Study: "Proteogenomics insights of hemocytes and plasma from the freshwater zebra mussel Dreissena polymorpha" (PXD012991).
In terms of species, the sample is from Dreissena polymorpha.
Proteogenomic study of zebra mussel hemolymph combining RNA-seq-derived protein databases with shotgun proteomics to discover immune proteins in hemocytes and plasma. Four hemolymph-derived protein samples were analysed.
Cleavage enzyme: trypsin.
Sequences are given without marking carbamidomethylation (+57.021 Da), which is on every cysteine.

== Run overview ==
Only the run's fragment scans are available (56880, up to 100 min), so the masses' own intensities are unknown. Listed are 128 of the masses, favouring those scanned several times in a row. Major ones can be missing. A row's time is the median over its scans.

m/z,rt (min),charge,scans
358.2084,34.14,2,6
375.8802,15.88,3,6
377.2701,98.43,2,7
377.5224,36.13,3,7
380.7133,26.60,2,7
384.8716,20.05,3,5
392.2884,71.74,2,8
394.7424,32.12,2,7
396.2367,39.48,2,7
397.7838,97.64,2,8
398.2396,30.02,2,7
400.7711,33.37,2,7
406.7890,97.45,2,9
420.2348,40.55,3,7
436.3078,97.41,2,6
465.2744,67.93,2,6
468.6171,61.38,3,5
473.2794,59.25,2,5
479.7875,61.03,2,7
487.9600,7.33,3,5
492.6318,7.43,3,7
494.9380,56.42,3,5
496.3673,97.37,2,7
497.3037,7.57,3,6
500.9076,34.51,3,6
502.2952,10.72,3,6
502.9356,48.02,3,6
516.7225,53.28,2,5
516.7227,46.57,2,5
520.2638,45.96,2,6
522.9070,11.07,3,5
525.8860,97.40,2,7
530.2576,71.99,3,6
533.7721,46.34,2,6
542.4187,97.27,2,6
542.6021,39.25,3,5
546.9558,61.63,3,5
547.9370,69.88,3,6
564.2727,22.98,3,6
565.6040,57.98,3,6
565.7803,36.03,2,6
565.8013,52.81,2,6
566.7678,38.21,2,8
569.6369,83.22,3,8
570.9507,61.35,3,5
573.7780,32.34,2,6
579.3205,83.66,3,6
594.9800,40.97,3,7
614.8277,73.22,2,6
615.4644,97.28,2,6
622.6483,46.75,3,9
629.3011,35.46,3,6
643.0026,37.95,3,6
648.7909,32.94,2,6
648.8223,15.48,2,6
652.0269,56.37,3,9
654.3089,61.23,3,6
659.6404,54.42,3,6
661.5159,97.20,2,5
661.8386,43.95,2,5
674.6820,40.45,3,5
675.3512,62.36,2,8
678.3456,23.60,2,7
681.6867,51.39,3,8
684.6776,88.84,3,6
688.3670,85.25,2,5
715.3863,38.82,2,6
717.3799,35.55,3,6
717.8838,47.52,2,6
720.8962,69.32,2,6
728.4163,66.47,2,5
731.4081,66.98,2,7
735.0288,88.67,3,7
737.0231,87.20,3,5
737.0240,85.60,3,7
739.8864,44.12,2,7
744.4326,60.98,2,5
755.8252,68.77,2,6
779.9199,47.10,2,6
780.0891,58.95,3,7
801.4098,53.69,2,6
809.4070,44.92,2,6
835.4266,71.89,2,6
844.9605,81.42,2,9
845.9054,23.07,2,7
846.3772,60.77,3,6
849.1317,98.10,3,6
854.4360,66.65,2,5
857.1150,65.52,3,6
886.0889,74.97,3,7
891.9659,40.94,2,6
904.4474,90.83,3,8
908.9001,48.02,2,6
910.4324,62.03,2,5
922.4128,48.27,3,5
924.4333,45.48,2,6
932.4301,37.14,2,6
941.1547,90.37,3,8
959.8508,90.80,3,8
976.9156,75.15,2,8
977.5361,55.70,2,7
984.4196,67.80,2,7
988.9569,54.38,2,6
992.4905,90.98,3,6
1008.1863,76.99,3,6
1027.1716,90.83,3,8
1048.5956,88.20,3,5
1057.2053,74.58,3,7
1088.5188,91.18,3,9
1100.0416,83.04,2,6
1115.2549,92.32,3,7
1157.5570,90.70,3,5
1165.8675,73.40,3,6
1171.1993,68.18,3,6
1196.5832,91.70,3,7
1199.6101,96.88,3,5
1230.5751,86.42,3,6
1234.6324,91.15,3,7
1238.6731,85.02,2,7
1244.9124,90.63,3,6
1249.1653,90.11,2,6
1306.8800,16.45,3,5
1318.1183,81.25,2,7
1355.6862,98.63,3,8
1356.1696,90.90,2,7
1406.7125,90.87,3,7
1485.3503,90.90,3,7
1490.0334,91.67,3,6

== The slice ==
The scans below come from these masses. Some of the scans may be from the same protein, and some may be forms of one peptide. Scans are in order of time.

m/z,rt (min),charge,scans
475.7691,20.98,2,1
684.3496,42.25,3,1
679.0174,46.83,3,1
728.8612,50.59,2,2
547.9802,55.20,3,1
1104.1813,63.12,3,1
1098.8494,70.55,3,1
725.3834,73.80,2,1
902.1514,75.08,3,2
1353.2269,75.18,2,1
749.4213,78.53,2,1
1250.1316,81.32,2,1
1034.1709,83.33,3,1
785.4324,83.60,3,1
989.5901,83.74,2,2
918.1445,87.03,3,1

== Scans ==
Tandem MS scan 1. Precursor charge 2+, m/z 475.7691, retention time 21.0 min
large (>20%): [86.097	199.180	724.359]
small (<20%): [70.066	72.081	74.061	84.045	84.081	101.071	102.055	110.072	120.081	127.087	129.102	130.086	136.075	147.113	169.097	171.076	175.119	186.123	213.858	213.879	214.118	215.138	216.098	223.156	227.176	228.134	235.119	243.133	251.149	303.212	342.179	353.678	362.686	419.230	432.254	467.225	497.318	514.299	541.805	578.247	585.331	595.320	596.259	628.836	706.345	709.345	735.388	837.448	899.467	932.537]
Assignment: LIEYERK
Match confidence: 0.99
Other contenders: none close
Peak labels:
84.045  immonium E-H2O
84.081  immonium K-NH3
86.097  immonium L/I
102.055  immonium E
129.102  y1-H2O
130.086  y1-NH3
136.075  immonium Y
147.113  y1
199.180  a2
215.138  int. IE-CO
227.176  b2
243.133  int. IE
303.212  y2
353.678  y5-H2O²⁺
362.686  y5²⁺
419.230  y6²⁺
432.254  y3
595.320  y4
706.345  y5-H2O
724.359  y5
837.448  y6

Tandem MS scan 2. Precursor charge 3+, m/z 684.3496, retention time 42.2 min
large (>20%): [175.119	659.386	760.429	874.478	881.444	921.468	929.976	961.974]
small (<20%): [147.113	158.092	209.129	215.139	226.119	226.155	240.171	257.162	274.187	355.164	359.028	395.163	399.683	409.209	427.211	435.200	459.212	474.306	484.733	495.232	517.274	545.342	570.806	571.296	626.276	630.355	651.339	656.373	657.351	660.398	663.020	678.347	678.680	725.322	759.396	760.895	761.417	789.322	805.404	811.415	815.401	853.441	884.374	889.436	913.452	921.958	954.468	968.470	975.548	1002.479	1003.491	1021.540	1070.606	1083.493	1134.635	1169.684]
Assignment: KPGM[Oxidation]TRDDLFNTNASIVR
Match confidence: 0.99
Other contenders: none close
Peak labels:
158.092  y1-NH3
175.119  y1
209.129  b2-NH3
226.155  b2
257.162  y2-NH3
274.187  y2
459.212  b8²⁺
474.306  y4
545.342  y5
659.386  y6
663.020  precursor-CH4SO³⁺
678.347  precursor-H2O³⁺
678.680  precursor-NH3³⁺
760.429  y7
760.895  y13²⁺
811.415  y14²⁺
874.478  y8
881.444  y16-CH4SO²⁺
889.436  b16²⁺
913.452  y16²⁺
929.976  b17-H2O²⁺
961.974  y17²⁺
1021.540  y9
1134.635  y10
Further peaks fit a co-eluting peptide: HTQQMEQYNEELENVR (3+, m/z 683.31): b4 495.232, y4 517.274, b5 626.276, y5 630.355, y6 759.396

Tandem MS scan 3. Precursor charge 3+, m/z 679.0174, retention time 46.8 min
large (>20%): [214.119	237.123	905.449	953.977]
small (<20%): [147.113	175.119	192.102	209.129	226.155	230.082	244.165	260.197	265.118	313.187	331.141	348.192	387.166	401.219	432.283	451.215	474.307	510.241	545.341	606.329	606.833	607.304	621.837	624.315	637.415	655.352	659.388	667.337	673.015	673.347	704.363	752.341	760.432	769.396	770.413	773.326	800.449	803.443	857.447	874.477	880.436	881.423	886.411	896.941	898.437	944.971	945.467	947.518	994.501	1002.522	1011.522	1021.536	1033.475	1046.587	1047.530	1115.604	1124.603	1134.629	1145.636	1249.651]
Against scan 2, this peptide measures about 16.00 Da lighter. The peaks in common include that scan's y1, y4, y5, y6, y7, y8, y9 and y10. Shifted by that mass, divided by the ion's charge: scan 2's b8²⁺ to 451.215, b16²⁺ to 881.423, y16²⁺ to 905.449, y17²⁺ to 953.977.
Assignment: KPGMTRDDLFNTNASIVR
Match confidence: 0.99
Other contenders: none close
Peak labels:
175.119  y1
209.129  b2-NH3
226.155  b2
451.215  b8²⁺
474.307  y4
545.341  y5
659.388  y6
673.015  precursor-H2O³⁺
673.347  precursor-NH3³⁺
760.432  y7
857.447  y8-NH3
874.477  y8
881.423  b16²⁺
896.941  y16-NH3²⁺
905.449  y16²⁺
944.971  y17-H2O²⁺
945.467  y17-NH3²⁺
953.977  y17²⁺
1021.536  y9
1134.629  y10
1249.651  y11
Further peaks fit a co-eluting peptide: VNVVFADKEIPK (2+, m/z 679.89): y1 147.113, b2 214.119, y2 244.165, b3 313.187, y7 800.449, y8 947.518, b9 1002.522, y9 1046.587, b10 1115.604

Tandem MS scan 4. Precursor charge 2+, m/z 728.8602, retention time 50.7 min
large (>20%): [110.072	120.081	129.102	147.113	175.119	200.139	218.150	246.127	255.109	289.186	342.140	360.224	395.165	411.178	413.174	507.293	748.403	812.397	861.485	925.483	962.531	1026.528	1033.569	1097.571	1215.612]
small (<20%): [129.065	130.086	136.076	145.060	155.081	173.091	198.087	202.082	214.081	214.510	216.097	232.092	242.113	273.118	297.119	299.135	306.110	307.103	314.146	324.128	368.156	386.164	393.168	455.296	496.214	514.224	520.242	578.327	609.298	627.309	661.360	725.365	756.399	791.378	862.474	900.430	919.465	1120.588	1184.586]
Assignment: AGSGSATLSM[Oxidation]AFAAAK
Match confidence: 0.99
Other contenders: none close
Peak labels:
120.081  immonium F
129.065  b2
129.102  y1-H2O
130.086  y1-NH3
145.060  int. GS
147.113  y1
155.081  int. AT-H2O
173.091  int. AT
198.087  b3-H2O
200.139  y2-H2O
202.082  int. GSG
214.081  int. SGS-H2O
216.097  b3
218.150  y2
232.092  int. SGS
255.109  b4-H2O
273.118  b4
289.186  y3
306.110  int. SM[Oxidation]A
342.140  b5-H2O
360.224  y4
413.174  b6-H2O
507.293  y5
514.224  b7-H2O
578.327  y6
627.309  b8-H2O
725.365  y7
748.403  y8-CH4SO
812.397  y8
861.485  y9-CH4SO
925.483  y9
962.531  y10-CH4SO
1026.528  y10
1033.569  y11-CH4SO
1097.571  y11
1184.586  y12

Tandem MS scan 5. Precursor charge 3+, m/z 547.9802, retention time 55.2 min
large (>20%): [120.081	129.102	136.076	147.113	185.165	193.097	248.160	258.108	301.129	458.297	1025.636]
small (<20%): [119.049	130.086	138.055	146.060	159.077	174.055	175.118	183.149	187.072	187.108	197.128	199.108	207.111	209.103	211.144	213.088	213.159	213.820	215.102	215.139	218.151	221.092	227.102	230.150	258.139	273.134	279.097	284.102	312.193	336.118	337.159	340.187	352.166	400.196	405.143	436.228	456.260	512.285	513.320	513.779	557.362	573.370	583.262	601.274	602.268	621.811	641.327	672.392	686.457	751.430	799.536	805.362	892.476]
Assignment: LVDAAM[Oxidation]PELLANIKK
Match confidence: 0.90
Other contenders: none close
Peak labels:
129.102  y1-H2O
130.086  y1-NH3
147.113  y1
185.165  a2
213.159  b2
513.320  y9²⁺
573.370  y5
686.457  y6
799.536  y7
1025.636  y9
Further peaks fit a co-eluting peptide: YHVNSFGYDVPLTK (3+, m/z 547.28): y2 248.160, b2 301.129, b3 400.196, y4 458.297, y5 557.362, b5 601.274, y6 672.392, b7 805.362, y8 892.476

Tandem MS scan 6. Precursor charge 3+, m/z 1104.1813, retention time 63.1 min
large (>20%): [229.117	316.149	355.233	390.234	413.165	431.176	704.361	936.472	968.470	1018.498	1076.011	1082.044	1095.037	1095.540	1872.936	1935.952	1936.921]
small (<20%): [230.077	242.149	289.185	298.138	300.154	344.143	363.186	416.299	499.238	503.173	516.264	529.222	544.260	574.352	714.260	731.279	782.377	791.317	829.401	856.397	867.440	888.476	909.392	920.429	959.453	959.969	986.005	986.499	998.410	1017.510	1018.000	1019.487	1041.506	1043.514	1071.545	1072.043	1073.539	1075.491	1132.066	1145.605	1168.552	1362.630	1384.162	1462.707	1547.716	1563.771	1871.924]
Assignment: SDLDLSDNDALDVPQM[Oxidation]TTTDKENAEALTAAK selected as M+2
Match confidence: 0.50
Other contenders: SDLDLSDN[Deamidated]DALDVPQM[Oxidation]TTTDKENAEALTAAK selected as M+1 (confidence 0.35)
A deamidated peptide is hard to tell from a heavier isotope of the unmodified one.
Peak labels under the best match:
289.185  y3
298.138  b3-H2O
300.154  int. DAL
316.149  b3
344.143  int. DLD
390.234  y4
413.165  b4-H2O
431.176  b4
516.264  a5
544.260  b5
574.352  y6
888.476  y9
936.472  y18-CH4SO²⁺
959.453  y18-H2O²⁺
959.969  y18-NH3²⁺
968.470  y18²⁺
986.005  y19-CH4SO²⁺
986.499  y19-CH4SO²⁺+i
1017.510  y10
1018.000  y19²⁺
1018.498  y19²⁺+i
1132.066  y21²⁺
1145.605  y11
1563.771  y15
1871.924  y18-CH4SO
1872.936  y18-CH4SO+i
1935.952  y18

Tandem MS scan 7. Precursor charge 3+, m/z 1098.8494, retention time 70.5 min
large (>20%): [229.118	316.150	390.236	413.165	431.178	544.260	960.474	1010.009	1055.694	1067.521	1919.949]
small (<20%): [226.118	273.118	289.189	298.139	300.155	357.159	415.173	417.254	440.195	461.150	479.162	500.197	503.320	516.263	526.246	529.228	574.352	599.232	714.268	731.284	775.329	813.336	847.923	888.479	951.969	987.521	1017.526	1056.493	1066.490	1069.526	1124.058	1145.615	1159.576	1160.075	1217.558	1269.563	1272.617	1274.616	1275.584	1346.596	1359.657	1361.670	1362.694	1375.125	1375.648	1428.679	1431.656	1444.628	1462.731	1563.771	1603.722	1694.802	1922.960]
Assignment: SDLDLSDN[Deamidated]DALDVPQMTTTDKENAEALTAAK selected as M+1
Match confidence: 0.80
Other contenders: SDLDLSDNDALDVPQMTTTDKENAEALTAAK selected as M+2 (confidence 0.05)
A deamidated peptide is hard to tell from a heavier isotope of the unmodified one.
Peak labels under the best match:
226.118  int. PQ
229.118  int. DL
289.189  y3
298.139  b3-H2O
300.155  int. DAL
316.150  b3
357.159  int. PQM
390.236  y4
413.165  b4-H2O
431.178  b4
503.320  y5
516.263  a5
526.246  b5-H2O
544.260  b5
574.352  y6
847.923  y16²⁺
888.479  y9
951.969  y18-NH3²⁺
960.474  y18²⁺
1010.009  y19²⁺
1017.526  y10
1067.521  y20²⁺
1124.058  y21²⁺
1145.615  y11
1159.576  y22²⁺
1160.075  y22²⁺+i
1274.616  y24²⁺
1361.670  y13
1375.648  y26²⁺
1462.731  y14
1563.771  y15
1603.722  y30²⁺
1694.802  y16
1919.949  y18

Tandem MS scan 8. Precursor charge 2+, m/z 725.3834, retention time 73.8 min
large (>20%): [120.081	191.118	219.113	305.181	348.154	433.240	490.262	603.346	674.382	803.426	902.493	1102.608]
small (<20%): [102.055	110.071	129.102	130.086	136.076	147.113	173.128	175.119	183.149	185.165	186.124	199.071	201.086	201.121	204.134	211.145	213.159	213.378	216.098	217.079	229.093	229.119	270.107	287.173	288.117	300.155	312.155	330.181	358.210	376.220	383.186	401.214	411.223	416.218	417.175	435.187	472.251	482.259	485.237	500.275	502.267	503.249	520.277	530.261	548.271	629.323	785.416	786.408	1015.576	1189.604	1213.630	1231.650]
Assignment: FAESLVEAIGGATGK
Match confidence: 0.99
Other contenders: none close
Peak labels:
102.055  immonium E
120.081  immonium F
129.102  y1-H2O
130.086  y1-NH3
147.113  y1
173.128  int. SL-CO
185.165  int. LV-CO
186.124  y2-H2O
191.118  a2
199.071  int. ES-H2O
201.086  int. AE
201.121  int. SL
204.134  y2
213.159  int. LV
217.079  int. ES
219.113  b2
229.119  int. VE
270.107  int. AES-H2O
287.173  y3-H2O
288.117  int. AES
300.155  int. VEA
305.181  y3
348.154  b3
358.210  y4-H2O
376.220  y4
416.218  y5-NH3
417.175  b4-H2O
433.240  y5
435.187  b4
472.251  y6-H2O
490.262  y6
520.277  a5
530.261  b5-H2O
548.271  b5
603.346  y7
629.323  b6-H2O
674.382  y8
785.416  y9-H2O
803.426  y9
902.493  y10
1015.576  y11
1102.608  y12
1213.630  y13-H2O
1231.650  y13

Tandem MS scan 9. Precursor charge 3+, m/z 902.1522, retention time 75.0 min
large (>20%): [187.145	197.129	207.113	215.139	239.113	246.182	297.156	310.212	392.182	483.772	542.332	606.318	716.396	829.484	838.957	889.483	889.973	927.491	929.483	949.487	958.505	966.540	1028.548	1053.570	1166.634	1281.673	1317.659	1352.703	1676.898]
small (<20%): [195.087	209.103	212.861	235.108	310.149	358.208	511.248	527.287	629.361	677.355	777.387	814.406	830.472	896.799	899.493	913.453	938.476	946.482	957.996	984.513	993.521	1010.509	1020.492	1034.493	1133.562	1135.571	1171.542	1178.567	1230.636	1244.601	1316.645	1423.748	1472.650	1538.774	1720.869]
Assignment: LTLYDIAHTPGVAADLSHISSPAQVK
Match confidence: 0.99
Other contenders: none close
Peak labels:
187.145  a2
197.129  b2-H2O
209.103  int. AH
215.139  b2
239.113  int. HT
246.182  y2
297.156  int. PAQ
310.149  int. AHT
310.212  b3-H2O
392.182  int. LYD
483.772  y9²⁺
511.248  int. PGVAAD
527.287  y10²⁺
542.332  y5
606.318  b5
629.361  y6
716.396  y7
829.484  y8
838.957  y17²⁺
889.483  y18²⁺
899.493  a8
927.491  b8
929.483  b18-H2O²⁺
938.476  b18²⁺
949.487  y19-NH3²⁺
957.996  y19²⁺
958.505  y19²⁺+i
966.540  y9
984.513  y20-H2O²⁺
993.521  y20²⁺
1028.548  b9
1053.570  y10
1166.634  y11
1281.673  b12
1352.703  b13
1423.748  b14
1538.774  b15
1676.898  y17
1720.869  b17-H2O

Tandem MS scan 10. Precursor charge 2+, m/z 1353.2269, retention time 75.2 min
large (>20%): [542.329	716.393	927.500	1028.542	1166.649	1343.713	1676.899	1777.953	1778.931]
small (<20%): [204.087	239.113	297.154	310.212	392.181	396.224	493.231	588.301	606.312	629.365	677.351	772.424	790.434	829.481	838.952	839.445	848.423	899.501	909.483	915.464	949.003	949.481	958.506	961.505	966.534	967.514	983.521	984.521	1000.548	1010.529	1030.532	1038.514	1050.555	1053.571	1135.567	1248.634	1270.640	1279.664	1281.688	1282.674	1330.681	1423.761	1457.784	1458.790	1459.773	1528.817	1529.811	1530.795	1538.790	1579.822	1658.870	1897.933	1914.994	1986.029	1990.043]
Assignment: LTLYDIAHTPGVAADLSHISSPAQVK selected as M+1
Match confidence: 0.99
Other contenders: none close
Peak labels:
239.113  int. HT
297.154  int. PAQ
310.212  b3-H2O
392.181  int. LYD
396.224  int. PAQV
493.231  int. TLYD
542.329  y5
588.301  b5-H2O
606.312  b5
629.365  y6
716.393  y7
772.424  b7-H2O
790.434  b7
829.481  y8
838.952  y17²⁺
899.501  a8
909.483  b8-H2O
927.500  b8
949.003  y19-H2O²⁺
949.481  y19-NH3²⁺
966.534  y9
984.521  y20-H2O²⁺
1000.548  a9
1010.529  b9-H2O
1028.542  b9
1053.571  y10
1166.649  y11
1279.664  b25²⁺
1281.688  b12
1343.713  precursor-H2O²⁺
1423.761  b14
1538.790  b15
1579.822  y16
1658.870  y17-H2O
1676.899  y17
1777.953  y18
1914.994  y19
1986.029  y20

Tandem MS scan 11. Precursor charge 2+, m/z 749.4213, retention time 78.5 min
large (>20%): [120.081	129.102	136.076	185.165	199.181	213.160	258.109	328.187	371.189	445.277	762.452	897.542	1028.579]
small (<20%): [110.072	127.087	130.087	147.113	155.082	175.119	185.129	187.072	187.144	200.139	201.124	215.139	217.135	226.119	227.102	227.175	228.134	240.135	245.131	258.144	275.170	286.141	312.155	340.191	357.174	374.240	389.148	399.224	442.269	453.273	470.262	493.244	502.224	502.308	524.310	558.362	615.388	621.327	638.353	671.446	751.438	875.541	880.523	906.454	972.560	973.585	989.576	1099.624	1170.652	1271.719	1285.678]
Assignment: LVDAAMPELLANIK
Match confidence: 0.99
Other contenders: none close
Peak labels:
129.102  y1-H2O
130.087  y1-NH3
147.113  y1
185.165  a2
213.160  b2
258.109  int. DAA
286.141  int. VDA
328.187  b3
374.240  y3
389.148  int. DAAM
399.224  b4
442.269  a5
445.277  y4
453.273  int. PELL
470.262  b5
524.310  int. PELLA
558.362  y5
638.353  int. PELLAN
671.446  y6
880.523  y8-NH3
897.542  y8
1028.579  y9
1099.624  y10
1170.652  y11
1285.678  y12

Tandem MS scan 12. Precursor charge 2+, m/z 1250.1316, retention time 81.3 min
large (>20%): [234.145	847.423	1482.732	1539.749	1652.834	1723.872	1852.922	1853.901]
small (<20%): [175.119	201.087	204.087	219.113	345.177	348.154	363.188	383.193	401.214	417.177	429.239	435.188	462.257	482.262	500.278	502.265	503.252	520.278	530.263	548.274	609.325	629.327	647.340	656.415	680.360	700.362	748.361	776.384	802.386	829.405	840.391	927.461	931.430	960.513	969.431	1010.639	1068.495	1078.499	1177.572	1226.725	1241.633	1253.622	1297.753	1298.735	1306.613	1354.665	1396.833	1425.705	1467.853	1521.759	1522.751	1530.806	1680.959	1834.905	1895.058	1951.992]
Compared with scan 8, this peptide measures about 1049.50 Da heavier. The peaks in common include scan 8's b2, b3, b4 and b5. Moved by the same mass: that scan's y2 to 1253.622 (y11 here), y3 to 1354.665 (y12 here), y4 to 1425.705 (y13 here), y5 to 1482.732 (y14 here), y6 to 1539.749 (y15 here).
Assignment: FAESLVEAIGGATGKVECAFVESK
Match confidence: 0.99
Other contenders: none close
Peak labels:
201.087  int. AE
219.113  b2
234.145  y2
345.177  y3-H2O
348.154  b3
363.188  y3
417.177  b4-H2O
435.188  b4
462.257  y4
520.278  a5
530.263  b5-H2O
548.274  b5
609.325  y5
629.327  b6-H2O
647.340  b6
680.360  y6
776.384  b7
829.405  b8-H2O
840.391  y7
847.423  b8
960.513  b9
969.431  y8
1068.495  y9
1253.622  y11
1354.665  y12
1425.705  y13
1482.732  y14
1521.759  y15-H2O
1522.751  y15-H2O+i
1530.806  b16
1539.749  y15
1652.834  y16
1723.872  y17
1834.905  y18-H2O
1852.922  y18
1951.992  y19

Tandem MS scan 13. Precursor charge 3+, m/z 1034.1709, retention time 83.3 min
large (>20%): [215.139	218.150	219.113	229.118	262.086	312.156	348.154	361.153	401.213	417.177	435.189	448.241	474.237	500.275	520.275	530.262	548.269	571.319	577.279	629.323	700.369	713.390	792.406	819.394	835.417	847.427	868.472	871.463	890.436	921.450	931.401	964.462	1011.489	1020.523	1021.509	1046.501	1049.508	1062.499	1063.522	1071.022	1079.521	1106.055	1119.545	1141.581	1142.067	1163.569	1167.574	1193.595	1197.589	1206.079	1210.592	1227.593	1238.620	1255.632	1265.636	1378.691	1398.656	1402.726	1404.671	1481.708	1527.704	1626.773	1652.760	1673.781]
Assignment: no reliable match

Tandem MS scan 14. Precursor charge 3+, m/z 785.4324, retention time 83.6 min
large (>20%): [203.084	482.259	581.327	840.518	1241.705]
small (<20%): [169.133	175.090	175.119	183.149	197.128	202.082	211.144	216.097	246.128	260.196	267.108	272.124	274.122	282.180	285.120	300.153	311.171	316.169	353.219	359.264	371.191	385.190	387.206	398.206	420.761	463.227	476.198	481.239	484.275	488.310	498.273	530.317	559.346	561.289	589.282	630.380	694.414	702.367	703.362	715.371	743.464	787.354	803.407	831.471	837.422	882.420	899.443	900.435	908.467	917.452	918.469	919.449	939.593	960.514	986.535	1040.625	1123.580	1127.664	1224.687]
Assignment: AMICIITNPVNSTVPIAAEVLK
Match confidence: 0.99
Other contenders: none close
Peak labels:
169.133  int. PV-CO
175.090  a2
183.149  int. PI-CO
197.128  int. PV
202.082  int. NS
203.084  b2
211.144  int. PI
216.097  int. TN
246.128  int. IC-CO
260.196  y2
272.124  int. AAE
274.122  int. IC
282.180  int. PIA
300.153  int. AEV
311.171  int. NPV
316.169  b3
353.219  int. PIAA
359.264  y3
371.191  int. AAEV
387.206  int. ICI
420.761  y8²⁺
476.198  b4
482.259  int. PIAAE
488.310  y4
559.346  y5
561.289  a5
581.327  int. PIAAEV
589.282  b5
630.380  y6
702.367  b6
743.464  y7
803.407  b7
840.518  y8
899.443  b8-H2O
900.435  b8-NH3
917.452  b8
939.593  y9
1040.625  y10
1127.664  y11
1224.687  y12-NH3
1241.705  y12

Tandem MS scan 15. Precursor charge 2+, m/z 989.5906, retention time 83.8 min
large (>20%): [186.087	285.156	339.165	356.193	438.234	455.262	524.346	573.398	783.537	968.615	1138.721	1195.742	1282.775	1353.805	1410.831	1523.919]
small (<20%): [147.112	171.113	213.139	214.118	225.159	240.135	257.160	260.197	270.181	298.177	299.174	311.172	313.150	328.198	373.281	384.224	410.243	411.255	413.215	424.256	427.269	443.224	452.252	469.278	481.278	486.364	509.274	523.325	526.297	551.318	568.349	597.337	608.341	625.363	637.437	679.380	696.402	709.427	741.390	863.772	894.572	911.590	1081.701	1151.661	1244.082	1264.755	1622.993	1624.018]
Assignment: ANVAVLGASGGIGQPLSLLLK
Match confidence: 0.98
Other contenders: none close
Peak labels:
147.112  y1
171.113  int. VA
186.087  b2
214.118  int. NV
257.160  a3
260.197  y2
270.181  int. VAV
285.156  b3
298.177  int. PLS
299.174  int. IGQ
328.198  a4
339.165  b4-NH3
356.193  b4
373.281  y3
384.224  int. NVAV
427.269  a5
438.234  b5-NH3
455.262  b5
486.364  y4
524.346  int. PLSLL
551.318  b6-NH3
568.349  b6
573.398  y5
608.341  b7-NH3
625.363  b7
679.380  b8-NH3
696.402  b8
783.537  y7
894.572  y8-NH3
911.590  y8
968.615  y9
1081.701  y10
1138.721  y11
1195.742  y12
1264.755  y13-H2O
1282.775  y13
1353.805  y14
1410.831  y15
1523.919  y16
1622.993  y17

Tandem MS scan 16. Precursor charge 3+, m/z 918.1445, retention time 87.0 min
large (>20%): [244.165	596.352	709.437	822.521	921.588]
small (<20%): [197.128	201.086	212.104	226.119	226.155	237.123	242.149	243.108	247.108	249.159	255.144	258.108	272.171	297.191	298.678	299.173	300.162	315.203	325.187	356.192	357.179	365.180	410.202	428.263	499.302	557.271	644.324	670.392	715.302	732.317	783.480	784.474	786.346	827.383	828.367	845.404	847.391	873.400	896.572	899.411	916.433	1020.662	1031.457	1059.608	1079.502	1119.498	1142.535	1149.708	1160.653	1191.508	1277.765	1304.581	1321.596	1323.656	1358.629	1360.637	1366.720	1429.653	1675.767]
Assignment: no confident match

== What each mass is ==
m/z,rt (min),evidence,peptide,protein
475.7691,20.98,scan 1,LIEYERK,Malate dehydrogenase (A0A9D4S426)
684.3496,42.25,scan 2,KPGM[Oxidation]TRDDLFNTNASIVR,Malate dehydrogenase (A0A9D4S426)
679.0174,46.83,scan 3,KPGMTRDDLFNTNASIVR,Malate dehydrogenase (A0A9D4S426)
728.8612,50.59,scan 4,AGSGSATLSM[Oxidation]AFAAAK,Malate dehydrogenase (A0A9D4S426)
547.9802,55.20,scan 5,LVDAAM[Oxidation]PELLANIKK,Malate dehydrogenase (A0A9D4S426)
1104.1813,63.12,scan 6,SDLDLSDNDALDVPQM[Oxidation]TTTDKENAEALTAAK selected as M+2 (uncertain),EGF-like domain-containing protein (A0A9D4MP67)
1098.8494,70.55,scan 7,SDLDLSDN[Deamidated]DALDVPQMTTTDKENAEALTAAK selected as M+1 (uncertain),EGF-like domain-containing protein (A0A9D4MP67)
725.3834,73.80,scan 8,FAESLVEAIGGATGK,Malate dehydrogenase (A0A9D4S426)
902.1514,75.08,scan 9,LTLYDIAHTPGVAADLSHISSPAQVK,Malate dehydrogenase (A0A9D4S426)
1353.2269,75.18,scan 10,LTLYDIAHTPGVAADLSHISSPAQVK selected as M+1,Malate dehydrogenase (A0A9D4S426)
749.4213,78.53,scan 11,LVDAAMPELLANIK,Malate dehydrogenase (A0A9D4S426)
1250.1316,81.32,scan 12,FAESLVEAIGGATGKVECAFVESK,Malate dehydrogenase (A0A9D4S426)
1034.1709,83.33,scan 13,not assigned,-
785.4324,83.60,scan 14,AMICIITNPVNSTVPIAAEVLK,Malate dehydrogenase (A0A9D4S426)
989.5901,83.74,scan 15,ANVAVLGASGGIGQPLSLLLK,Malate dehydrogenase (A0A9D4S426)
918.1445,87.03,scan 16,not assigned,-

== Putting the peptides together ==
- Scans 1, 2, 3, 4, 5, 8, 9, 10, 11, 12, 14 and 15: 10 peptides of Malate dehydrogenase (DPMN_015917, A0A9D4S426). These scans cover residues 25-45, 53-78, 105-122, 135-156, 242-281 and 308-329 of its 337 residues.